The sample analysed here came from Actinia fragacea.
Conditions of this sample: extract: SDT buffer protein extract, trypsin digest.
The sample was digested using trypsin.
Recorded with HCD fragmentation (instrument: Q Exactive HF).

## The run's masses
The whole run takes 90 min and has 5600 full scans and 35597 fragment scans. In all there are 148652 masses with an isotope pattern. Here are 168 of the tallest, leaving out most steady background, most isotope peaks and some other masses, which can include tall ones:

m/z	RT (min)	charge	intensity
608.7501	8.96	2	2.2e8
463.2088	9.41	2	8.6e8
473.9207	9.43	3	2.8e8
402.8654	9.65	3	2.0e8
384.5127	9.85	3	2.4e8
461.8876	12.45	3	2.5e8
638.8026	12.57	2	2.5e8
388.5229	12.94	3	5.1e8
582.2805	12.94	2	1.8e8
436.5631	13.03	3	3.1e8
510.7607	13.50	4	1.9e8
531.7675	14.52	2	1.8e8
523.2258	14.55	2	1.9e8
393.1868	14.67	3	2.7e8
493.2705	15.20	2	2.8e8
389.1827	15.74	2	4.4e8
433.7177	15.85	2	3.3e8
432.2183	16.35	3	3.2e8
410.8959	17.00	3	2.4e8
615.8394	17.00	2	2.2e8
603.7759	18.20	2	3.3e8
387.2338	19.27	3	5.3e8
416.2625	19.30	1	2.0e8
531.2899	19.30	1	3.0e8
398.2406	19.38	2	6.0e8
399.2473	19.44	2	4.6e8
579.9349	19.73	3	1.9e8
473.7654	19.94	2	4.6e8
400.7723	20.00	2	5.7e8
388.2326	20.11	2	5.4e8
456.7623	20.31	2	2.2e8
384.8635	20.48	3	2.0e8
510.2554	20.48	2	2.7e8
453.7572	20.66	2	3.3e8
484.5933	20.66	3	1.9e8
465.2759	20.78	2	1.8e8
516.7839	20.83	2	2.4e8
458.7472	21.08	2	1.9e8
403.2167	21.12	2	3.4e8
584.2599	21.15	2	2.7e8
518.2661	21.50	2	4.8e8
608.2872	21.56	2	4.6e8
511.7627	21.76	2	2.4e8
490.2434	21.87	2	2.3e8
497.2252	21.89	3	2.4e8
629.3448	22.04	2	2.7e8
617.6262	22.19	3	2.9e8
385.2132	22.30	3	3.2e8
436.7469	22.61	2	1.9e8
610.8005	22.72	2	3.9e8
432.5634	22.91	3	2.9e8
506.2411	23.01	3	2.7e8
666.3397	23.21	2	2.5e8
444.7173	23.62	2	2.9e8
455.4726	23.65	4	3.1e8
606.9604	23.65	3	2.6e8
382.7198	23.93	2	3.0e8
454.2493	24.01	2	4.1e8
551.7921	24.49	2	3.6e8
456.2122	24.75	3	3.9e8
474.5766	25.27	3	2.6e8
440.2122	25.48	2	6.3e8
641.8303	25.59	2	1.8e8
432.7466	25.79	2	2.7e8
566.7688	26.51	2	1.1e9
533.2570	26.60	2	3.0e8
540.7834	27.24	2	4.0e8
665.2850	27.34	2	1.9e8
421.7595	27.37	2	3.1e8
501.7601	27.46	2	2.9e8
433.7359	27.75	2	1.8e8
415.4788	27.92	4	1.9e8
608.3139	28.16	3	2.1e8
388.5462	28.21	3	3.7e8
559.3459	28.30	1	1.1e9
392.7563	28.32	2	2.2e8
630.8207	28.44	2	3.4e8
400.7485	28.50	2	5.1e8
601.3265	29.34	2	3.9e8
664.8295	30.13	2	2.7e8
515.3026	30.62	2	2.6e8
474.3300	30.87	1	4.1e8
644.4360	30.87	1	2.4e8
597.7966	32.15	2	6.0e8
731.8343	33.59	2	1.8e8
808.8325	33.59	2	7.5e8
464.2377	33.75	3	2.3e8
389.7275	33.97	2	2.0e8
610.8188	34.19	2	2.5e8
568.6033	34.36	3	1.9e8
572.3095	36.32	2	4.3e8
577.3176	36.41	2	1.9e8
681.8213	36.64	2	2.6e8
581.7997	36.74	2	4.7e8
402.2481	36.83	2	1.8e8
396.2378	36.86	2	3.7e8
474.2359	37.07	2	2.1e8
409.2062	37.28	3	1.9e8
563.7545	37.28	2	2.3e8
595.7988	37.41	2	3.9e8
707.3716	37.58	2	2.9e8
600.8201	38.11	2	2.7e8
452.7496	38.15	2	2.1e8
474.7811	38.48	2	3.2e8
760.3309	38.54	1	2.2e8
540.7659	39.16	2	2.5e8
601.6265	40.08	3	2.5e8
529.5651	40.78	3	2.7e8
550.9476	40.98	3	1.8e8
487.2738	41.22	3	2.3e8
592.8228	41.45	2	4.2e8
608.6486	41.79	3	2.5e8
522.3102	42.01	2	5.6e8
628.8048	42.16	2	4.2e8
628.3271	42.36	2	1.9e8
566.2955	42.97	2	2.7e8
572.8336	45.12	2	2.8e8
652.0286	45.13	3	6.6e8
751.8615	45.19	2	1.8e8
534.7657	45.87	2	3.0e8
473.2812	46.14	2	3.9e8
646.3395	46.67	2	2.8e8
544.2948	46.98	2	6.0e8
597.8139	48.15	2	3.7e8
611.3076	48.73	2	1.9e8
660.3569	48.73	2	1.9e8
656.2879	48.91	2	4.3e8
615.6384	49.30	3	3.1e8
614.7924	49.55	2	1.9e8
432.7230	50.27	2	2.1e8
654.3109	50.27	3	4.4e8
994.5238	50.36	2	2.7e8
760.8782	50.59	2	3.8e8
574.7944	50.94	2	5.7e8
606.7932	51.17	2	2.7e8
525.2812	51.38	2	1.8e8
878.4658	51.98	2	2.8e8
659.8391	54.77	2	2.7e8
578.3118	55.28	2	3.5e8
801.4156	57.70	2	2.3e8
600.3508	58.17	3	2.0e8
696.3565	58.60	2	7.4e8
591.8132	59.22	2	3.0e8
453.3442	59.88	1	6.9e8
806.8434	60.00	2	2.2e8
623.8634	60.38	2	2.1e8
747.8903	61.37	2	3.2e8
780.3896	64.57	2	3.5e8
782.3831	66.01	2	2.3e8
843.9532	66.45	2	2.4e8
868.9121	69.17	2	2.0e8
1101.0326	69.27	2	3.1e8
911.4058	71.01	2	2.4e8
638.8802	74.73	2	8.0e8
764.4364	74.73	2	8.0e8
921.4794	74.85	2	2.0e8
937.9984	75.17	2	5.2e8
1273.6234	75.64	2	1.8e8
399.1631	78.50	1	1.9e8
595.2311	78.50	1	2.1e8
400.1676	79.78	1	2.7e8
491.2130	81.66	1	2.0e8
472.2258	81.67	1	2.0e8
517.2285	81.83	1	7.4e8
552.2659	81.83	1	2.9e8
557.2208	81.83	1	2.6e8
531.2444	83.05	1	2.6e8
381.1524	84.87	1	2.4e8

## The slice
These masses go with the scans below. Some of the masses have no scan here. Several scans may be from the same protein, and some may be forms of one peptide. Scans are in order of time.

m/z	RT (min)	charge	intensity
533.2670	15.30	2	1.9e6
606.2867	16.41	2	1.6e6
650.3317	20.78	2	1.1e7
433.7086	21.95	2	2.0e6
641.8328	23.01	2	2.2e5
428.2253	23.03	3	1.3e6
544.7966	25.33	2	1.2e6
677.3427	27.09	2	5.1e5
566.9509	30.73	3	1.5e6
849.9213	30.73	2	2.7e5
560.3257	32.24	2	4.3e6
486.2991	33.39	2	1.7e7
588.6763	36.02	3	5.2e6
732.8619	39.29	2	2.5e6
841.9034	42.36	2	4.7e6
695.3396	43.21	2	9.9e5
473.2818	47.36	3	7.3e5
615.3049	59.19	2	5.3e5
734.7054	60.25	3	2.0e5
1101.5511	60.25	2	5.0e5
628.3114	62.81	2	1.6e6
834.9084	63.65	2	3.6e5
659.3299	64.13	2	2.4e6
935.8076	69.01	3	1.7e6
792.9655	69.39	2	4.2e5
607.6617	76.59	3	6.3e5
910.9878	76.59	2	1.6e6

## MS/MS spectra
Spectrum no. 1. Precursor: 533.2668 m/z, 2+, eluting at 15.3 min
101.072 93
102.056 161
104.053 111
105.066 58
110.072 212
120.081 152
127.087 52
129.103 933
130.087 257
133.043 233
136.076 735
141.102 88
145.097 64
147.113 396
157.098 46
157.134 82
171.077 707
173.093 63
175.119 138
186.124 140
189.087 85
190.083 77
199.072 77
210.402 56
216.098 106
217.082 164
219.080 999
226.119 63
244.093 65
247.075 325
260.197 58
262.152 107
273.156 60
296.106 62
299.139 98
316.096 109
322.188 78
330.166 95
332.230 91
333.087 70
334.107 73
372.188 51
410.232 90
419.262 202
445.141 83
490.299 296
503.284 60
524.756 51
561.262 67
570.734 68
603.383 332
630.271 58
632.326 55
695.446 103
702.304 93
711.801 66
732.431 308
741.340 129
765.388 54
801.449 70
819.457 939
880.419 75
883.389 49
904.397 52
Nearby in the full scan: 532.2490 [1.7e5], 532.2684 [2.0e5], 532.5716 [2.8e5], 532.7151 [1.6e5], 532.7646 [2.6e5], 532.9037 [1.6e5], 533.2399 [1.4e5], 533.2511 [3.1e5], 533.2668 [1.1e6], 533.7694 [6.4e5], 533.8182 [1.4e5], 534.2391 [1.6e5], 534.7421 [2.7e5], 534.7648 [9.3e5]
Rank 1: DMSELASGKK
Conf.: 99%
Close rivals: -
Protein: 3-hydroxyisobutyrate dehydrogenase (LOC116288581, A0A6P8H7F7, Actinia tenebrosa)
Labelled peaks: 147.113 y1; 332.230 y3; 419.262 y4; 490.299 y5; 603.383 y6; 732.431 y7; 819.457 y8; 410.232 y8^2+; 247.075 b2; 334.107 b3; 129.103 y1-18; 130.087 y1-17; 801.449 y8-18; 316.096 b3-18; 445.141 b4-18; 219.080 a2; 524.756 p-17^2+; 186.124 internal-GK; 189.087 internal-SE-28; 199.072 internal-SE-18; 216.098 internal-ASG; 217.082 internal-SE; 273.156 internal-SGK; 330.166 internal-SEL; 102.056 imm E; 104.053 imm M

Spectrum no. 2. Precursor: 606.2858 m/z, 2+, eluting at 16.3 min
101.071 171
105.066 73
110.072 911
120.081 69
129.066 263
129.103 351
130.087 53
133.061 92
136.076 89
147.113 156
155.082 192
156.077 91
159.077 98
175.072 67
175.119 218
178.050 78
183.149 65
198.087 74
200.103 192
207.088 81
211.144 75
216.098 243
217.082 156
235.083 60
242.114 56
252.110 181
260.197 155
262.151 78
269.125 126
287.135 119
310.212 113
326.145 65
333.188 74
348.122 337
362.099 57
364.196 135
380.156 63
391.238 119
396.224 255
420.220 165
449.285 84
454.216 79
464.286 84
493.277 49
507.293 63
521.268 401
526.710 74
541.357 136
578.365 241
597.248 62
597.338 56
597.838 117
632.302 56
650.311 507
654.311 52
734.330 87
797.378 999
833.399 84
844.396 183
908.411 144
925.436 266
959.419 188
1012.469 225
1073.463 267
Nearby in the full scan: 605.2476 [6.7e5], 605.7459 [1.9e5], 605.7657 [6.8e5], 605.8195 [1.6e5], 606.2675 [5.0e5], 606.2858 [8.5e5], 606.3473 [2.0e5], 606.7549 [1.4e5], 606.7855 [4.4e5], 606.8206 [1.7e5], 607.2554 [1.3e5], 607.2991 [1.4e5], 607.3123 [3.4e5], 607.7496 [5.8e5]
Rank 1: AGASQFETSASR
Conf.: 99%
Close rivals: -
Protein: Vesicle-associated membrane protein 3-like (LOC116304659, A0A6P8ITE9, Actinia tenebrosa)
Labelled peaks: 175.119 y1; 262.151 y2; 333.188 y3; 420.220 y4; 521.268 y5; 650.311 y6; 797.378 y7; 925.436 y8; 1012.469 y9; 129.066 b2; 200.103 b3; 287.135 b4; 632.302 y6-18; 908.411 y8-17; 454.216 y8-18^2+; 269.125 b4-18; 101.071 a2; 198.087 internal-GAS-18; 216.098 internal-GAS; 120.081 imm F

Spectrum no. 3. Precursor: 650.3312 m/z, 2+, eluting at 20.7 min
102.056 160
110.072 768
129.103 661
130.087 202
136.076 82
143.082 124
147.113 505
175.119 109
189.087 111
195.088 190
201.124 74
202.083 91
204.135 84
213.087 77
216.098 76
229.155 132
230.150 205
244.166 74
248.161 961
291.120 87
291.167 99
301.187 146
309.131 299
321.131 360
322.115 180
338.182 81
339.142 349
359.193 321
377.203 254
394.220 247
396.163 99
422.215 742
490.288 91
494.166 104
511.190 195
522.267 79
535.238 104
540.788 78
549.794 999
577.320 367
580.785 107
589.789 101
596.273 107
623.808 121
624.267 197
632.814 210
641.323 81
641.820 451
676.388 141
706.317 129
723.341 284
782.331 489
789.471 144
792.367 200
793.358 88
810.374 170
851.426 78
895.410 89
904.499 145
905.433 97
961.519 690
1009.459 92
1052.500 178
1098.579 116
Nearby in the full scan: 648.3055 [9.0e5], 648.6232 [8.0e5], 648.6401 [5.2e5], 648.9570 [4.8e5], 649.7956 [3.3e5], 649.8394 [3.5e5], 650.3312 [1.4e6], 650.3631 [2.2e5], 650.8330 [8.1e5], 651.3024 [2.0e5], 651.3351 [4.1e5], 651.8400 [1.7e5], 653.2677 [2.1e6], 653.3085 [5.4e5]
Rank 1: unassigned

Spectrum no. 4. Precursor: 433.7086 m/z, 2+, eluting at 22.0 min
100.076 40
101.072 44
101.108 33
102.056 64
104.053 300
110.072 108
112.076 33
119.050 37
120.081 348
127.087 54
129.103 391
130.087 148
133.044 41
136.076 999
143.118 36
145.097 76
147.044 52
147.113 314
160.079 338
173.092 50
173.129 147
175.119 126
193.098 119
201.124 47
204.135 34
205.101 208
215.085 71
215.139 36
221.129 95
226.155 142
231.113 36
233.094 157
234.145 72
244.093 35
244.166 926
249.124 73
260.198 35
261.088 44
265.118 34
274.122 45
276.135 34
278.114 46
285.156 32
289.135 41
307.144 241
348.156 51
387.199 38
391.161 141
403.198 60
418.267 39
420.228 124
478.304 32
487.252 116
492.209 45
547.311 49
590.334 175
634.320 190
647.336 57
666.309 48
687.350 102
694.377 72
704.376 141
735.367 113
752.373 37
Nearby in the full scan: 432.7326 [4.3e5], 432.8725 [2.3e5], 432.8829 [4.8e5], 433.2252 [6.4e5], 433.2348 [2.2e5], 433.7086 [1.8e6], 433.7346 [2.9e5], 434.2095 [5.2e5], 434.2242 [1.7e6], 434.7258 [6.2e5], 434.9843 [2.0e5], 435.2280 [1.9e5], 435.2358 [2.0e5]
Rank 1: MTFGADPK
Conf.: 99%
Close rivals: -
Protein: THAP domain-containing protein 4-like (LOC116291169, A0A6P8HNA9, Actinia tenebrosa)
Labelled peaks: 147.113 y1; 244.166 y2; 487.252 y5; 634.320 y6; 735.367 y7; 233.094 b2; 129.103 y1-18; 130.087 y1-17; 226.155 y2-18; 215.085 b2-18; 205.101 a2; 244.093 internal-GAD; 276.135 internal-FGA; 391.161 internal-FGAD; 101.108 imm K; 104.053 imm M; 120.081 imm F

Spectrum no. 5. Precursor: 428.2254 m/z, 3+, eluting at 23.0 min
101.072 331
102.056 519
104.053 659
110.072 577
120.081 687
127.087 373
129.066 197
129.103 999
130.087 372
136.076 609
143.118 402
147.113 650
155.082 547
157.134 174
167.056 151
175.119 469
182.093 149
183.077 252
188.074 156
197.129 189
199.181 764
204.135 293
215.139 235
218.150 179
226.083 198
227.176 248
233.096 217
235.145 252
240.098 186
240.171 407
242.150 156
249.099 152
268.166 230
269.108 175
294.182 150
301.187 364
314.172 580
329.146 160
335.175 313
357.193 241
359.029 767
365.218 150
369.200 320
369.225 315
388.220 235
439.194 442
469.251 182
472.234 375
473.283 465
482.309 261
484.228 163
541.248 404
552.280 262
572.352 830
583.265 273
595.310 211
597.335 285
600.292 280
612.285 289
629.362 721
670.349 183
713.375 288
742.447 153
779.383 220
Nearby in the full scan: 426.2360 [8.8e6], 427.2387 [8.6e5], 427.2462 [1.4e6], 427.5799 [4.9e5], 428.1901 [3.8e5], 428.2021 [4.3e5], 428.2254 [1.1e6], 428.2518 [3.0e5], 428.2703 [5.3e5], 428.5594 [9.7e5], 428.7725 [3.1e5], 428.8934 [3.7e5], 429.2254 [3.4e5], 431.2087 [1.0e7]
Rank 1: QAEQILQHMGK
Conf.: 99%
Close rivals: -
Protein: 3-hydroxyisobutyrate dehydrogenase (LOC116288581, A0A6P8H7F7, Actinia tenebrosa)
Labelled peaks: 147.113 y1; 204.135 y2; 335.175 y3; 472.234 y4; 600.292 y5; 713.375 y6; 357.193 y6^2+; 329.146 b3; 129.103 y1-18; 130.087 y1-17; 583.265 y5-17; 469.251 y8-17^2+; 182.093 b2-18; 183.077 b2-17; 439.194 b4-18; 552.280 b5-18; 101.072 a1; 102.056 imm E; 104.053 imm M; 110.072 imm H

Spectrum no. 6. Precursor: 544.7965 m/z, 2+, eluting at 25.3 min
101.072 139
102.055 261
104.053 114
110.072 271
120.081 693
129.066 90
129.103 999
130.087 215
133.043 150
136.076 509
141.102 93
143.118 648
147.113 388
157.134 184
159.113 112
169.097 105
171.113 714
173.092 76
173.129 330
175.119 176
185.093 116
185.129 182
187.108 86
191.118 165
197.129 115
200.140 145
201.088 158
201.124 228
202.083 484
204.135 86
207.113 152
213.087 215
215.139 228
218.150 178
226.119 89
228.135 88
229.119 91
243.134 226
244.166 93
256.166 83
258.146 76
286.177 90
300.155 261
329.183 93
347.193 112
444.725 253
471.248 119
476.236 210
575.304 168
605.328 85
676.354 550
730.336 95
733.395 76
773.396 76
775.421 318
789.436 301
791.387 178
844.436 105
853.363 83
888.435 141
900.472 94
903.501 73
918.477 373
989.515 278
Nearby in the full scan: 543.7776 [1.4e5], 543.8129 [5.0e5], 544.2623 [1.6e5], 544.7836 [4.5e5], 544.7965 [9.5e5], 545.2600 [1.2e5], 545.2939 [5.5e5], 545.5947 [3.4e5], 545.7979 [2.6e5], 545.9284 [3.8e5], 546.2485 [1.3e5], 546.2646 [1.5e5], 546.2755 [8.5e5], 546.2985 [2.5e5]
Rank 1: VAELTVEEAK
Conf.: 99%
Close rivals: -
Protein: Purple acid phosphatase (LOC116304904, A0A6P8IWZ3, Actinia tenebrosa)
Labelled peaks: 147.113 y1; 218.150 y2; 347.193 y3; 476.236 y4; 575.304 y5; 676.354 y6; 789.436 y7; 918.477 y8; 989.515 y9; 171.113 b2; 300.155 b3; 129.103 y1-18; 130.087 y1-17; 200.140 y2-18; 201.124 y2-17; 329.183 y3-18; 900.472 y8-18; 143.118 a2; 102.055 imm E

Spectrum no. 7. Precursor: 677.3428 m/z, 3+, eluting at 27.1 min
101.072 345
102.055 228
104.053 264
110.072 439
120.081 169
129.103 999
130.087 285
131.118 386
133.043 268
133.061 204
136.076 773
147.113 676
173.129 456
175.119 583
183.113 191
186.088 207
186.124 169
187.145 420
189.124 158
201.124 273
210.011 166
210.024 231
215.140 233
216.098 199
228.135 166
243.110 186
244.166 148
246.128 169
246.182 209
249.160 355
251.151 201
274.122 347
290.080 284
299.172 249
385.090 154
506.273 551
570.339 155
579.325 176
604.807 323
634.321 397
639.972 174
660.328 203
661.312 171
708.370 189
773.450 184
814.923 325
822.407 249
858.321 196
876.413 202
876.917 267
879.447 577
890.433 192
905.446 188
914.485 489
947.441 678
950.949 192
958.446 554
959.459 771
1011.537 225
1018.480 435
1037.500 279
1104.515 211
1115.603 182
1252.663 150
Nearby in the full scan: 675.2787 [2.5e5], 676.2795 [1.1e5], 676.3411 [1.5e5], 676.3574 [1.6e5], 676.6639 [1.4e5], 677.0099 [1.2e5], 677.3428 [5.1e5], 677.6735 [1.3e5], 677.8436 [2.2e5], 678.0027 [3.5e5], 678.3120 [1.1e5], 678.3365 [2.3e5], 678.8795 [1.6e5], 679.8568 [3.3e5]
Rank 1: RLSTESSADAPPGHIFSTR isolated at M+1
Conf.: 60%
Close rivals: -
Protein: Protein mono-ADP-ribosyltransferase PARP12-like (LOC116300153, A0A6P8I9U6, Actinia tenebrosa), if the peptide is right
Labelled peaks: 175.119 y1; 914.485 y8; 1011.537 y9; 506.273 y9^2+; 947.441 b9; 1018.480 b10; 102.055 imm E; 110.072 imm H; 120.081 imm F

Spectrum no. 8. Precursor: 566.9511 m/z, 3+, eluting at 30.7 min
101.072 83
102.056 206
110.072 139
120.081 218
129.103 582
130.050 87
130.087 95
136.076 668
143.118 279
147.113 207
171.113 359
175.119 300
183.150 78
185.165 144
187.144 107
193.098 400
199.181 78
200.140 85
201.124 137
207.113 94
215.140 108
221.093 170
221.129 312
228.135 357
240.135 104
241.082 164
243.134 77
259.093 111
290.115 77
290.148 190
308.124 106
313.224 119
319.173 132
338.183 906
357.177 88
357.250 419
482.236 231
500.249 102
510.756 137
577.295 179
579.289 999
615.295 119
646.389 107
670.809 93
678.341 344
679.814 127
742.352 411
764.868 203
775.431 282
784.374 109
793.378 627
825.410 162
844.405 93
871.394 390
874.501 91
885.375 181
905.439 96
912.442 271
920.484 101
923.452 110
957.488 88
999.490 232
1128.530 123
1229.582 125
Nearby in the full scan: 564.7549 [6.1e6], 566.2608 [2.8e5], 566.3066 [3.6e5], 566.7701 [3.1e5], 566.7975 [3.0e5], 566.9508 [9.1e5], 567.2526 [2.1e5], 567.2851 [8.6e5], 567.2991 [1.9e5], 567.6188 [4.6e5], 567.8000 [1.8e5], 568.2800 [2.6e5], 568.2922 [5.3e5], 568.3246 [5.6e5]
Rank 1: LGGLETEKEYPYSGR
Conf.: 99%
Close rivals: -
Protein: Cathepsin L-like (LOC116308980, A0A6P8JGH4, Actinia tenebrosa)
Labelled peaks: 175.119 y1; 319.173 y3; 482.236 y4; 579.289 y5; 290.148 y5^2+; 742.352 y6; 871.394 y7; 999.490 y8; 500.249 y8^2+; 1128.530 y9; 1229.582 y10; 615.295 y10^2+; 679.814 y11^2+; 764.868 y13^2+; 793.378 y14^2+; 171.113 b2; 228.135 b3; 957.488 b9; 670.809 y11-18^2+; 784.374 y14-18^2+; 143.118 a2; 200.140 a3; 215.140 internal-LE-28; 243.134 internal-LE; 290.115 internal-YSG-18; 308.124 internal-YSG; 357.177 internal-GGLE; 102.056 imm E; 136.076 imm Y

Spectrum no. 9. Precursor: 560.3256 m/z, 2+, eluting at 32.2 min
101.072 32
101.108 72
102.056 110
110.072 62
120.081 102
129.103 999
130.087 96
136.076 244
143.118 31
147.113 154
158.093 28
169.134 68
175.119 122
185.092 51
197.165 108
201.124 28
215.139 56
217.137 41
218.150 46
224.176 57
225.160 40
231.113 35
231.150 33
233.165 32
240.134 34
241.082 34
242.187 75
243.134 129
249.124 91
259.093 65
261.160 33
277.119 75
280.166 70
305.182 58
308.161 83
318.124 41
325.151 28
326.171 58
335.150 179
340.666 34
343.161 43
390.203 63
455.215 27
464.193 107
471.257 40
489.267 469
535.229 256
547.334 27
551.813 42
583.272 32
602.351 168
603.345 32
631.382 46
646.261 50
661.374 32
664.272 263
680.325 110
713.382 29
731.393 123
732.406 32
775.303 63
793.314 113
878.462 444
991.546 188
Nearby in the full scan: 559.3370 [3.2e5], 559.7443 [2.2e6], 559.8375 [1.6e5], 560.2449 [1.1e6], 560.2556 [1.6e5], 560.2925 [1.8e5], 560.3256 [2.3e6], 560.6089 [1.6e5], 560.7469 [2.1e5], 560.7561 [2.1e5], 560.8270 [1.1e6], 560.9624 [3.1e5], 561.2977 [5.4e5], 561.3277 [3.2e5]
Rank 1: KLFELPSSAK
Conf.: 99%
Close rivals: -
Protein: Adseverin-like (LOC116296709, A0A6P8I6H3, Actinia tenebrosa)
Labelled peaks: 147.113 y1; 218.150 y2; 305.182 y3; 489.267 y5; 602.351 y6; 731.393 y7; 878.462 y8; 991.546 y9; 242.187 b2; 631.382 b5; 129.103 y1-18; 130.087 y1-17; 201.124 y2-17; 471.257 y5-18; 713.382 y7-18; 224.176 b2-18; 225.160 b2-17; 101.108 a1; 551.813 p-17^2+; 343.161 internal-PSSA; 390.203 internal-LFE; 102.056 imm E; 120.081 imm F

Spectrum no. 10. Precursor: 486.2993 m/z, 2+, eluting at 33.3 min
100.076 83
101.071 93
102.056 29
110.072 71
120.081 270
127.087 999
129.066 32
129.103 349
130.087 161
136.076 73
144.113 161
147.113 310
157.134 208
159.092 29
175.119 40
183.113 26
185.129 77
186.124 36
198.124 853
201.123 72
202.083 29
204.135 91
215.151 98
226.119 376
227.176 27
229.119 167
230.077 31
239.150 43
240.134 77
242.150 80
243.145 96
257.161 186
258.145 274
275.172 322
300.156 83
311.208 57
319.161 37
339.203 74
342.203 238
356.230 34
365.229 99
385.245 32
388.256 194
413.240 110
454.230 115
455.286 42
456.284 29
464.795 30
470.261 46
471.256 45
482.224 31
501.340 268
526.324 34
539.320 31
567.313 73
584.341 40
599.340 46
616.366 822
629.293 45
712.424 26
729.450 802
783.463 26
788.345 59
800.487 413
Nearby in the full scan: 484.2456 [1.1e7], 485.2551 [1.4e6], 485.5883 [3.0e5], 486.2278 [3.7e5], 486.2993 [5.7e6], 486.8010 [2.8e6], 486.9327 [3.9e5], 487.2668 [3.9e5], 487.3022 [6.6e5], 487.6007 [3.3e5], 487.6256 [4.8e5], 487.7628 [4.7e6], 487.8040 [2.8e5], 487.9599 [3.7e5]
Rank 1: KNIDQLLK
Conf.: 55%
Close rivals: KNIDLQLK (prob. 5%); NKIGDAILK (prob. 5%)
Protein: Biotin--protein ligase-like (LOC116291329, A0A6P8HF47, Actinia tenebrosa), if the peptide is right
Labelled peaks (best match): 147.113 y1; 501.340 y4; 616.366 y5; 729.450 y6; 365.229 y6^2+; 243.145 b2; 356.230 b3; 471.256 b4; 129.103 y1-18; 130.087 y1-17; 599.340 y5-17; 712.424 y6-17; 226.119 b2-17; 339.203 b3-17; 454.230 b4-17; 215.151 a2; 470.261 internal-IDQL; 101.071 imm Q

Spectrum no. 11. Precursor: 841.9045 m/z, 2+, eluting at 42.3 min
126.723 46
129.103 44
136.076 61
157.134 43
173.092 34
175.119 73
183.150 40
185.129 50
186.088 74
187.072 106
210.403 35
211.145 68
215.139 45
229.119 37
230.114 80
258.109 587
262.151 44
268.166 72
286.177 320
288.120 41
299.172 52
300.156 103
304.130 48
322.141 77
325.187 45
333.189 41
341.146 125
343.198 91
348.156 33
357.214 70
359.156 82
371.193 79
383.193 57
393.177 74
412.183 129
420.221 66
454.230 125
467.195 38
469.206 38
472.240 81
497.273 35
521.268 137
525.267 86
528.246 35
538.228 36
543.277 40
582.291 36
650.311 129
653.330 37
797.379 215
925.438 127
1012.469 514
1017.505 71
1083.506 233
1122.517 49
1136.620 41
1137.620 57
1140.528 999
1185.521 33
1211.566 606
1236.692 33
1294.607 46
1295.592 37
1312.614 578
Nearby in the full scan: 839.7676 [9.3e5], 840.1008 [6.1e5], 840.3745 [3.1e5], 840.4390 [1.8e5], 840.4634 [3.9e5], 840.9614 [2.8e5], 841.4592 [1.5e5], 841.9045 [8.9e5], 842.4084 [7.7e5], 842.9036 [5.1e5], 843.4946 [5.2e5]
Relative to scan 2, this peptide measures about 471.24 Da heavier. Shared peaks include that scan's y2, y3, y4, y5, y6, y7, y8 and y9.
Rank 1: ADALTAGASQFETSASR
Conf.: 99%
Close rivals: -
Protein: Vesicle-associated membrane protein 3-like (LOC116304659, A0A6P8ITE9, Actinia tenebrosa)
Labelled peaks: 175.119 y1; 262.151 y2; 333.189 y3; 420.221 y4; 521.268 y5; 650.311 y6; 797.379 y7; 925.438 y8; 1012.469 y9; 1083.506 y10; 1140.528 y11; 1211.566 y12; 1312.614 y13; 187.072 b2; 258.109 b3; 371.193 b4; 472.240 b5; 543.277 b6; 1122.517 y11-18; 1294.607 y13-18; 1295.592 y13-17; 454.230 b5-18; 525.267 b6-18; 582.291 b7-18; 653.330 b8-18; 230.114 a3; 343.198 a4; 157.134 internal-AL-28; 173.092 internal-TA; 185.129 internal-AL; 215.139 internal-LT; 268.166 internal-ALT-18; 286.177 internal-ALT; 300.156 internal-DAL; 357.214 internal-ALTA

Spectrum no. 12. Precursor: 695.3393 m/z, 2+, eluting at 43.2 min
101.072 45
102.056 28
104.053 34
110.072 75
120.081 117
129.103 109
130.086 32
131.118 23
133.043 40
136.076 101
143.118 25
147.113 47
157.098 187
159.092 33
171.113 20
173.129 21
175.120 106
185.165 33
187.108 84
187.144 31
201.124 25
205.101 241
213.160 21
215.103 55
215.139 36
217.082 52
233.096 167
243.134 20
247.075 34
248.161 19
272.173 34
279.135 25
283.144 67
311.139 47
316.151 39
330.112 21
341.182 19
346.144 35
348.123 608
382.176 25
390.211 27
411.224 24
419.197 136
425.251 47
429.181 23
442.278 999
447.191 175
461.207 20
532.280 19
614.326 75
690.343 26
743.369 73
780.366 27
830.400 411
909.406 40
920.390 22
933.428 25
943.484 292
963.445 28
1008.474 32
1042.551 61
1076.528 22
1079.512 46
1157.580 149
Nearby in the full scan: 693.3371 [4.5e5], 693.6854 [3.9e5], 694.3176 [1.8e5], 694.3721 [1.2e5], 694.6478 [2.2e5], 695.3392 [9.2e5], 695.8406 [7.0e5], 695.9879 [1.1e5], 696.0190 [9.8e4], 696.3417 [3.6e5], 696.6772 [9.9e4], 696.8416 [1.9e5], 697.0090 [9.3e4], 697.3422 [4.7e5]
Rank 1: TMDVISEGDPGLR
Conf.: 99%
Close rivals: -
Protein: Protein FAM114A2-like (LOC116308794, A0A6P8J5Y7, Actinia tenebrosa)
Labelled peaks: 175.120 y1; 442.278 y4; 614.326 y6; 743.369 y7; 830.400 y8; 943.484 y9; 1042.551 y10; 1157.580 y11; 233.096 b2; 348.123 b3; 447.191 b4; 425.251 y4-17; 330.112 b3-18; 429.181 b4-18; 205.101 a2; 419.197 a4; 143.118 internal-GL-28; 171.113 internal-GL; 173.129 internal-IS-28; 185.165 internal-VI-28; 187.108 internal-DV-28; 201.124 internal-IS; 213.160 internal-VI; 215.103 internal-DV; 217.082 internal-SE; 247.075 internal-MD; 346.144 internal-MDV; 102.056 imm E; 104.053 imm M

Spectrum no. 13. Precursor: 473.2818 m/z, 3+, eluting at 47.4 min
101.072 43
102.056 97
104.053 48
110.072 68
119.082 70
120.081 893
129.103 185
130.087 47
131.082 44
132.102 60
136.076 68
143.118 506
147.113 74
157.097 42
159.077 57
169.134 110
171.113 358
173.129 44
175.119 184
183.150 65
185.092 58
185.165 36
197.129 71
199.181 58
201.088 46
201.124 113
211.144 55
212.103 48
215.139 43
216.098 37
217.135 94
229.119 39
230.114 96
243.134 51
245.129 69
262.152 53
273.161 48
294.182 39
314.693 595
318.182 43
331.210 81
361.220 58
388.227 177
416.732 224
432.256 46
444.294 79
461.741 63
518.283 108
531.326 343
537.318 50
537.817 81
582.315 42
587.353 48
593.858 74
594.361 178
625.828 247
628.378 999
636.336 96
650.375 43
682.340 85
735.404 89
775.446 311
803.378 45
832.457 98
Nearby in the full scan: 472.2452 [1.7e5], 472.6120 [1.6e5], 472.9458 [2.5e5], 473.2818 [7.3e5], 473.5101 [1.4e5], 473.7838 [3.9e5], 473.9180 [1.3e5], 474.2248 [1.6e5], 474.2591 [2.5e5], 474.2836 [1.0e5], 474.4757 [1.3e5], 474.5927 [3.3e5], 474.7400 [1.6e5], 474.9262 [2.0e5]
Rank 1: unidentified

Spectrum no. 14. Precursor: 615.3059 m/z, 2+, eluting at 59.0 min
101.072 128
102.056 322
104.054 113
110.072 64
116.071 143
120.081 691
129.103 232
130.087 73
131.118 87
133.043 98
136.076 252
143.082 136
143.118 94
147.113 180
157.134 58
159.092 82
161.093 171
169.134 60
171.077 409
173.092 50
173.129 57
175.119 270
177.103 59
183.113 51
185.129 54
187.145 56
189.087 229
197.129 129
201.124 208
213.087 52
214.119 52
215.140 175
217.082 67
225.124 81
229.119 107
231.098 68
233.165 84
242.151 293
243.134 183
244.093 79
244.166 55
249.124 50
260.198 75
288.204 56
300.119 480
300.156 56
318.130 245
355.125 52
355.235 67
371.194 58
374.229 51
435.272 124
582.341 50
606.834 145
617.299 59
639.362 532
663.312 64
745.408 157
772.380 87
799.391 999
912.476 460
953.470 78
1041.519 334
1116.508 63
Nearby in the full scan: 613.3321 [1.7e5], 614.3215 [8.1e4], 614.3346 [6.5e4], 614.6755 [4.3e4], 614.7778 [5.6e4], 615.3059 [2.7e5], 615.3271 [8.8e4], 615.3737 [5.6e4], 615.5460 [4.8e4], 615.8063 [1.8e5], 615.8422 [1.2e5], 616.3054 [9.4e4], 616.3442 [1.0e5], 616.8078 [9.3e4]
Rank 1: STEIC[Carbamidomethyl]GFFLR
Conf.: 99%
Close rivals: -
Protein: Protein mono-ADP-ribosyltransferase PARP12-like (LOC116300153, A0A6P8I9U6, Actinia tenebrosa)
Labelled peaks: 175.119 y1; 288.204 y2; 435.272 y3; 582.341 y4; 639.362 y5; 799.391 y6; 912.476 y7; 1041.519 y8; 189.087 b2; 318.130 b3; 171.077 b2-18; 300.119 b3-18; 161.093 a2; 213.087 internal-TE-18; 215.140 internal-EI-28; 225.124 internal-EI-18; 231.098 internal-TE; 243.134 internal-EI; 102.056 imm E; 120.081 imm F; 133.043 imm C(cam)

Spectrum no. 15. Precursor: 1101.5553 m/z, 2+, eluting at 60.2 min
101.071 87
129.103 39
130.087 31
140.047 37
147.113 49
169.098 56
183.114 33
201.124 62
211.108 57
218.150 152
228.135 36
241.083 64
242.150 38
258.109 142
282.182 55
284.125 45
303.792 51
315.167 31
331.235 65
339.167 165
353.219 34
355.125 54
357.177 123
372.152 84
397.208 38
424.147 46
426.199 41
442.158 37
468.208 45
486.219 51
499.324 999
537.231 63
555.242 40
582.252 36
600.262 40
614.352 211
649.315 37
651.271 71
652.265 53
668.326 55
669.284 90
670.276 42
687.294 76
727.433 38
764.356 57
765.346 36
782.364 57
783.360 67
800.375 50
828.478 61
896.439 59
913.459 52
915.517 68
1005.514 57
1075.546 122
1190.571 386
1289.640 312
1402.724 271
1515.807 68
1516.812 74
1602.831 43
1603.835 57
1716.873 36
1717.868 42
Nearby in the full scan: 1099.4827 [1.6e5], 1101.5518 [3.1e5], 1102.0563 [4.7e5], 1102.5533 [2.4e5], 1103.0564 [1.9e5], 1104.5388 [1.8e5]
Rank 1: EVQENSLLVDC[Carbamidomethyl]STIDPAIAK
Conf.: 99%
Close rivals: -
Protein: 3-hydroxyisobutyrate dehydrogenase (LOC116288581, A0A6P8H7F7, Actinia tenebrosa)
Labelled peaks: 147.113 y1; 218.150 y2; 331.235 y3; 499.324 y5; 614.352 y6; 727.433 y7; 828.478 y8; 915.517 y9; 1075.546 y10; 1190.571 y11; 1289.640 y12; 1402.724 y13; 1515.807 y14; 1602.831 y15; 1716.873 y16; 357.177 b3; 486.219 b4; 600.262 b5; 687.294 b6; 800.375 b7; 913.459 b8; 129.103 y1-18; 130.087 y1-17; 211.108 b2-18; 339.167 b3-18; 468.208 b4-18; 582.252 b5-18; 669.284 b6-18; 670.276 b6-17; 782.364 b7-18; 783.360 b7-17; 896.439 b8-17; 201.124 a2; 169.098 internal-PA; 228.135 internal-VQ; 258.109 internal-QE; 282.182 internal-PAI; 284.125 internal-DPA; 315.167 internal-NSL; 353.219 internal-PAIA; 372.152 internal-QEN; 397.208 internal-IDPA; 101.071 imm Q; 1516.812 y14 isotope; 1603.835 y15 isotope; 1717.868 y16 isotope

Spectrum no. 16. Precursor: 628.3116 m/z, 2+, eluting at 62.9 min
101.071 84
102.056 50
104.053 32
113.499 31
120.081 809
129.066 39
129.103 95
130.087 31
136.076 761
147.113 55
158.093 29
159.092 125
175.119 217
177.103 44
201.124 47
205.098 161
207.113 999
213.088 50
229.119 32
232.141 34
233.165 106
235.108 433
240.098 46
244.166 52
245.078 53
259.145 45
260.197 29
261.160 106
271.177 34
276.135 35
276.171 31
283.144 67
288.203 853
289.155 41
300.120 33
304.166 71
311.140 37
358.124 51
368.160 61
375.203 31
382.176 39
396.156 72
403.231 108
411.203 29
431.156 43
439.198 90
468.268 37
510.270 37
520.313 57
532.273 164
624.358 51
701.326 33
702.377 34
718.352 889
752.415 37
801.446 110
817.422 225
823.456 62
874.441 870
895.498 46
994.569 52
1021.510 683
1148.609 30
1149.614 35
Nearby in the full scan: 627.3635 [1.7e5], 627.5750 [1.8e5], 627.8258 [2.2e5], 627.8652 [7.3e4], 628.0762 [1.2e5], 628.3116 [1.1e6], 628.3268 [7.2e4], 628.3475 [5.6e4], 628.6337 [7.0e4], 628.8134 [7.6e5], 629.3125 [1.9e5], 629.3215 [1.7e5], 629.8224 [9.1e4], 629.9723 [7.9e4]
Rank 1: AYFGVWED[Methyl]VR
Conf.: 35%
Close rivals: -
Protein: Adseverin-like (LOC116296709, A0A6P8I6H3, Actinia tenebrosa), if the peptide is right
Labelled peaks: 175.119 y1; 403.231 y3; 532.273 y4; 718.352 y5; 817.422 y6; 874.441 y7; 1021.510 y8; 235.108 b2; 382.176 b3; 439.198 b4; 158.093 y1-17; 701.326 y5-17; 207.113 a2; 411.203 a4; 177.103 internal-FG-28; 201.124 internal-D[Methyl]V-28; 205.098 internal-FG; 229.119 internal-D[Methyl]V; 283.144 internal-YF-28; 304.166 internal-FGV; 311.140 internal-YF; 368.160 internal-YFG; 102.056 imm E; 120.081 imm F; 136.076 imm Y; 159.092 imm W

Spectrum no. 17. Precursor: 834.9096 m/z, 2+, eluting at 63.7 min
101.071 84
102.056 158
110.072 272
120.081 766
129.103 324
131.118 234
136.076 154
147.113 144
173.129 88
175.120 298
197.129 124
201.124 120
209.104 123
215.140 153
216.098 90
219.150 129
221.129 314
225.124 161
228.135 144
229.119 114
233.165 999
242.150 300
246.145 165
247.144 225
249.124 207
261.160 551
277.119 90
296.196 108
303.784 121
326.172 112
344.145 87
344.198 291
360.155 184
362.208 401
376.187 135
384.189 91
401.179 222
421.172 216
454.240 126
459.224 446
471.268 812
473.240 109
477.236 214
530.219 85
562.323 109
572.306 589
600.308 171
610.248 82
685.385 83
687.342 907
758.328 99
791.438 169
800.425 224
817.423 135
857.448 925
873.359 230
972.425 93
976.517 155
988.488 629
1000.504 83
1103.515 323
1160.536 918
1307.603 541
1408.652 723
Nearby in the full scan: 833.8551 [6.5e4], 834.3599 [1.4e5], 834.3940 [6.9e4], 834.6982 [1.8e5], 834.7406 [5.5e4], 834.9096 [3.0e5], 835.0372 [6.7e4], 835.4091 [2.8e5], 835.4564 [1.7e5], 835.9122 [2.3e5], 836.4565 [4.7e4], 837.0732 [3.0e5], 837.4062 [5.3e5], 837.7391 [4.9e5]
Rank 1: FITFGDMGISEPAQR
Conf.: 99%
Close rivals: -
Protein: Purple acid phosphatase (LOC116304904, A0A6P8IWZ3, Actinia tenebrosa)
Labelled peaks: 175.120 y1; 471.268 y4; 600.308 y5; 687.342 y6; 800.425 y7; 857.448 y8; 988.488 y9; 1103.515 y10; 1160.536 y11; 1307.603 y12; 1408.652 y13; 261.160 b2; 362.208 b3; 454.240 y4-17; 344.198 b3-18; 233.165 a2; 173.129 internal-IS-28; 197.129 internal-IT-18; 201.124 internal-IS; 215.140 internal-IT; 221.129 internal-TF-28; 249.124 internal-TF; 421.172 internal-TFGD; 101.071 imm Q; 102.056 imm E; 120.081 imm F

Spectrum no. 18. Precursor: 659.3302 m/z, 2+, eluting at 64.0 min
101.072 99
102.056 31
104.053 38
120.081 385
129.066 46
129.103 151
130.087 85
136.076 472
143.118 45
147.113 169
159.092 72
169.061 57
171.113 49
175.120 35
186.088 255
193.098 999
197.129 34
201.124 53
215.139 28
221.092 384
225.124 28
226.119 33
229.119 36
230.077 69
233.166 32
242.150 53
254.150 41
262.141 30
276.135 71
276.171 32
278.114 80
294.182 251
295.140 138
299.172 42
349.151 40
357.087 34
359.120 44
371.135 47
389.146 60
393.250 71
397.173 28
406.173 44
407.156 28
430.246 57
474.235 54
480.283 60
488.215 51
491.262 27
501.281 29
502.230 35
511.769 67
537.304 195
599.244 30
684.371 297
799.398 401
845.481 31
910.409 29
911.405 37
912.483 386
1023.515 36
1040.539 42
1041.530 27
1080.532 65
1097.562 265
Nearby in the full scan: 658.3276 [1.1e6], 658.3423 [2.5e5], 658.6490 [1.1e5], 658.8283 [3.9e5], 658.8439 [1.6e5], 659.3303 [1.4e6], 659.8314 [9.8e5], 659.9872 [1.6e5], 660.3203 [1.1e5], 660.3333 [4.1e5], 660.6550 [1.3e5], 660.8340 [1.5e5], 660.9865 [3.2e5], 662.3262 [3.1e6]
Rank 1: GYGQLDFGSVFK
Conf.: 99%
Close rivals: -
Protein: 3-hydroxyisobutyrate dehydrogenase (LOC116288581, A0A6P8H7F7, Actinia tenebrosa)
Labelled peaks: 147.113 y1; 294.182 y2; 393.250 y3; 480.283 y4; 537.304 y5; 684.371 y6; 799.398 y7; 912.483 y8; 1040.539 y9; 1097.562 y10; 221.092 b2; 278.114 b3; 406.173 b4; 129.103 y1-18; 130.087 y1-17; 276.171 y2-18; 1023.515 y9-17; 511.769 y9-18^2+; 1080.532 y10-17; 389.146 b4-17; 502.230 b5-17; 193.098 a2; 186.088 internal-GQ; 201.124 internal-LD-28; 229.119 internal-LD; 242.150 internal-QL; 299.172 internal-GQL; 349.151 internal-YGQ; 407.156 internal-DFGS; 101.072 imm Q; 120.081 imm F; 136.076 imm Y

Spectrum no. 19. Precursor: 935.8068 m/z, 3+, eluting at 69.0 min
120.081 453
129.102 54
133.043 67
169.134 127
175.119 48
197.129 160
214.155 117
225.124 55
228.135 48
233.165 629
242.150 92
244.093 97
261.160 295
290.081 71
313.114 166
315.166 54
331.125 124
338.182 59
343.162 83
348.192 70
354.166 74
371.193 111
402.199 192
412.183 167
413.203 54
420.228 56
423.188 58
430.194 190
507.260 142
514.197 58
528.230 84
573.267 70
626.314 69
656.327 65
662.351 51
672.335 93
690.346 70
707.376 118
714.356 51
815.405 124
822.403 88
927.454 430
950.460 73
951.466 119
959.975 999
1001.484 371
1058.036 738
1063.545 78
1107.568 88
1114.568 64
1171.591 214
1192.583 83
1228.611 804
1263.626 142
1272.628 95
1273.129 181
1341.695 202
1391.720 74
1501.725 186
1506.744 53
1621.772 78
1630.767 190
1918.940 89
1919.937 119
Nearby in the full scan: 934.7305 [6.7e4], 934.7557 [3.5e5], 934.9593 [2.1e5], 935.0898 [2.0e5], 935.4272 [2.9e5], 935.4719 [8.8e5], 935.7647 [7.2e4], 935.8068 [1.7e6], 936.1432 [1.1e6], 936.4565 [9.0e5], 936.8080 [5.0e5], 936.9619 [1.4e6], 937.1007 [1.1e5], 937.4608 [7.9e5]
Rank 1: unassigned
Seems to contain ions of: QLEC[Carbamidomethyl]IGGIWTNYVYR (2+), giving 175.119 y1; 242.150 b2; 338.182 y2; 371.193 b3; 714.356 y5; 815.405 y6; 1001.484 y7; 1114.568 y8; 1171.591 y9; 1228.611 y10; 1341.695 y11; 1501.725 y12; 1630.767 y13

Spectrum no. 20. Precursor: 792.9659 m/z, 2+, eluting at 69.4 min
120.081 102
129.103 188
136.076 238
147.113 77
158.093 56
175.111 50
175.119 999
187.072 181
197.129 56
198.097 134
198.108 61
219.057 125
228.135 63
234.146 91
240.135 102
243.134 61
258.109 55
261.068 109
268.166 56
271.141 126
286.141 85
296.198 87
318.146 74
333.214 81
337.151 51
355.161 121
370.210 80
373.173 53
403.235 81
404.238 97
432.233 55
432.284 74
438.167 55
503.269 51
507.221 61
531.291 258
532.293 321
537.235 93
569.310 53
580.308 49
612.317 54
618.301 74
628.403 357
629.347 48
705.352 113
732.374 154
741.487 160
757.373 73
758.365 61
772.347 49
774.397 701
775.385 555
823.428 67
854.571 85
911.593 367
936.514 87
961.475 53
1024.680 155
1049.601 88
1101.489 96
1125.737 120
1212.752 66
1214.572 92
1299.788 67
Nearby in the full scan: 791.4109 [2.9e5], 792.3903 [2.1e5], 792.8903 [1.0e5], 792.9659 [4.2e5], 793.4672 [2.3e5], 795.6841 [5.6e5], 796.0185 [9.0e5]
Rank 1: EGVSSTLGLLPVVVSK
Conf.: 99%
Close rivals: -
Protein: Uncharacterized protein LOC116298342 isoform X1 (LOC116298342, A0A6P8I407, Actinia tenebrosa)
Labelled peaks: 147.113 y1; 234.146 y2; 333.214 y3; 432.284 y4; 628.403 y6; 741.487 y7; 854.571 y8; 911.593 y9; 1024.680 y10; 1125.737 y11; 1212.752 y12; 1299.788 y13; 187.072 b2; 286.141 b3; 373.173 b4; 129.103 y1-18; 355.161 b4-18; 296.198 internal-PVV

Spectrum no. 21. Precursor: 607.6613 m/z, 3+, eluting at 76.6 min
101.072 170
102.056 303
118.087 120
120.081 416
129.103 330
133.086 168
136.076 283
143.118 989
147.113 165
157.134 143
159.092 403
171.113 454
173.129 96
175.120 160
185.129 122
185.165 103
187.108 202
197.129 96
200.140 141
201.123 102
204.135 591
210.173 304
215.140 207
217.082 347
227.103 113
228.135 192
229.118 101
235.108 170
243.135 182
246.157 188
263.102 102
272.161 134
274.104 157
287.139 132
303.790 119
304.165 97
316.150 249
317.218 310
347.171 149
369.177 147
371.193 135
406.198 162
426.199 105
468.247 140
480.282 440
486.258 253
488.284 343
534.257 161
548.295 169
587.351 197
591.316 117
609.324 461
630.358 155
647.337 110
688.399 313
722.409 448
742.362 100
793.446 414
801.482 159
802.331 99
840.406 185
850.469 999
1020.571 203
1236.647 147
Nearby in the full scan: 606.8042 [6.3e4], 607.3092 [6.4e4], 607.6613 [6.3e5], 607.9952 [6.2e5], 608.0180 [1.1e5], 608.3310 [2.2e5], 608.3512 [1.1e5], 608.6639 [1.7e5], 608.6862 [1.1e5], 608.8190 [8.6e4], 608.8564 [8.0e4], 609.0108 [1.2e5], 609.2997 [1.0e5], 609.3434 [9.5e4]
Rank 1: GLTDVVSEGLGALEYIGK
Conf.: 99%
Close rivals: -
Protein: Protein FAM114A2-like (LOC116308794, A0A6P8J5Y7, Actinia tenebrosa)
Labelled peaks: 147.113 y1; 204.135 y2; 317.218 y3; 480.282 y4; 609.324 y5; 722.409 y6; 793.446 y7; 850.469 y8; 1020.571 y10; 1236.647 y12; 171.113 b2; 272.161 b3; 486.258 b5; 129.103 y1-18; 187.108 y2-17; 591.316 y5-18; 369.177 b4-18; 468.247 b5-18; 840.406 b9-18; 143.118 a2; 157.134 internal-AL-28; 185.129 internal-AL; 197.129 internal-LT-18; 215.140 internal-LT; 217.082 internal-TD; 228.135 internal-GLG; 243.135 internal-LE; 274.104 internal-SEG; 316.150 internal-TDV; 371.193 internal-GALE; 406.198 internal-LEY; 102.056 imm E; 136.076 imm Y

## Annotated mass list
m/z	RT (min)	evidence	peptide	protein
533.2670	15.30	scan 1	DMSELASGKK	3-hydroxyisobutyrate dehydrogenase (A0A6P8H7F7)
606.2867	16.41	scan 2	AGASQFETSASR	Vesicle-associated membrane protein 3-like (A0A6P8ITE9)
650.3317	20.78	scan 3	unlabelled	-
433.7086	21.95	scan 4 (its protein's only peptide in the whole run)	MTFGADPK	THAP domain-containing protein 4-like (A0A6P8HNA9) (rests on one peptide)
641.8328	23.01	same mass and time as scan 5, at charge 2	QAEQILQHMGK	3-hydroxyisobutyrate dehydrogenase (A0A6P8H7F7)
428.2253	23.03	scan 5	QAEQILQHMGK	3-hydroxyisobutyrate dehydrogenase (A0A6P8H7F7)
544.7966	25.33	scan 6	VAELTVEEAK	Purple acid phosphatase (A0A6P8IWZ3)
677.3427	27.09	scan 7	RLSTESSADAPPGHIFSTR isolated at M+1 (uncertain)	Protein mono-ADP-ribosyltransferase PARP12-like (A0A6P8I9U6), if the peptide is right
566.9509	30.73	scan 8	LGGLETEKEYPYSGR	Cathepsin L-like (A0A6P8JGH4)
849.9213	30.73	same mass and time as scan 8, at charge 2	LGGLETEKEYPYSGR	Cathepsin L-like (A0A6P8JGH4)
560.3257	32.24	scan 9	KLFELPSSAK	Adseverin-like (A0A6P8I6H3)
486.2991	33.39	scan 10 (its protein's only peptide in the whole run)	KNIDQLLK (uncertain)	Biotin--protein ligase-like (A0A6P8HF47), if the peptide is right (rests on one peptide)
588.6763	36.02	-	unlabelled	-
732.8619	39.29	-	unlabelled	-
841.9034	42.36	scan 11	ADALTAGASQFETSASR	Vesicle-associated membrane protein 3-like (A0A6P8ITE9)
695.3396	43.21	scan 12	TMDVISEGDPGLR	Protein FAM114A2-like (A0A6P8J5Y7)
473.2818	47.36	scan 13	unlabelled	-
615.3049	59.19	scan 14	STEIC[Carbamidomethyl]GFFLR	Protein mono-ADP-ribosyltransferase PARP12-like (A0A6P8I9U6)
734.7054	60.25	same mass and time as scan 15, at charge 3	EVQENSLLVDC[Carbamidomethyl]STIDPAIAK	3-hydroxyisobutyrate dehydrogenase (A0A6P8H7F7)
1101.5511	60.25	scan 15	EVQENSLLVDC[Carbamidomethyl]STIDPAIAK	3-hydroxyisobutyrate dehydrogenase (A0A6P8H7F7)
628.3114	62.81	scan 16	AYFGVWED[Methyl]VR (only a guess)	Adseverin-like (A0A6P8I6H3), if the peptide is right
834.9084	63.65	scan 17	FITFGDMGISEPAQR	Purple acid phosphatase (A0A6P8IWZ3)
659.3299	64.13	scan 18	GYGQLDFGSVFK	3-hydroxyisobutyrate dehydrogenase (A0A6P8H7F7)
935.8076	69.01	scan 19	unlabelled	-
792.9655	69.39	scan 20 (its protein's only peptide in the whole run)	EGVSSTLGLLPVVVSK	Uncharacterized protein LOC116298342 isoform X1 (A0A6P8I407) (rests on one peptide)
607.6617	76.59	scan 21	GLTDVVSEGLGALEYIGK	Protein FAM114A2-like (A0A6P8J5Y7)
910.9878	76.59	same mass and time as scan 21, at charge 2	GLTDVVSEGLGALEYIGK	Protein FAM114A2-like (A0A6P8J5Y7)

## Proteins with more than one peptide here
- Scans 1, 5, 15 and 18: 4 peptides of 3-hydroxyisobutyrate dehydrogenase (LOC116288581, A0A6P8H7F7, Actinia tenebrosa). These scans cover residues 115-144, 177-187 and 310-321 of its 329 residues.
- Scans 2 and 11: 2 peptides of Vesicle-associated membrane protein 3-like (LOC116304659, A0A6P8ITE9, Actinia tenebrosa). These scans cover residues 41-57 of its 107 residues.
- Scans 6 and 17: 2 peptides of Purple acid phosphatase (LOC116304904, A0A6P8IWZ3, Actinia tenebrosa). These scans cover residues 275-299 of its 518 residues.
- Scans 12 and 21: 2 peptides of Protein FAM114A2-like (LOC116308794, A0A6P8J5Y7, Actinia tenebrosa). These scans cover residues 363-380 and 382-394 of its 676 residues.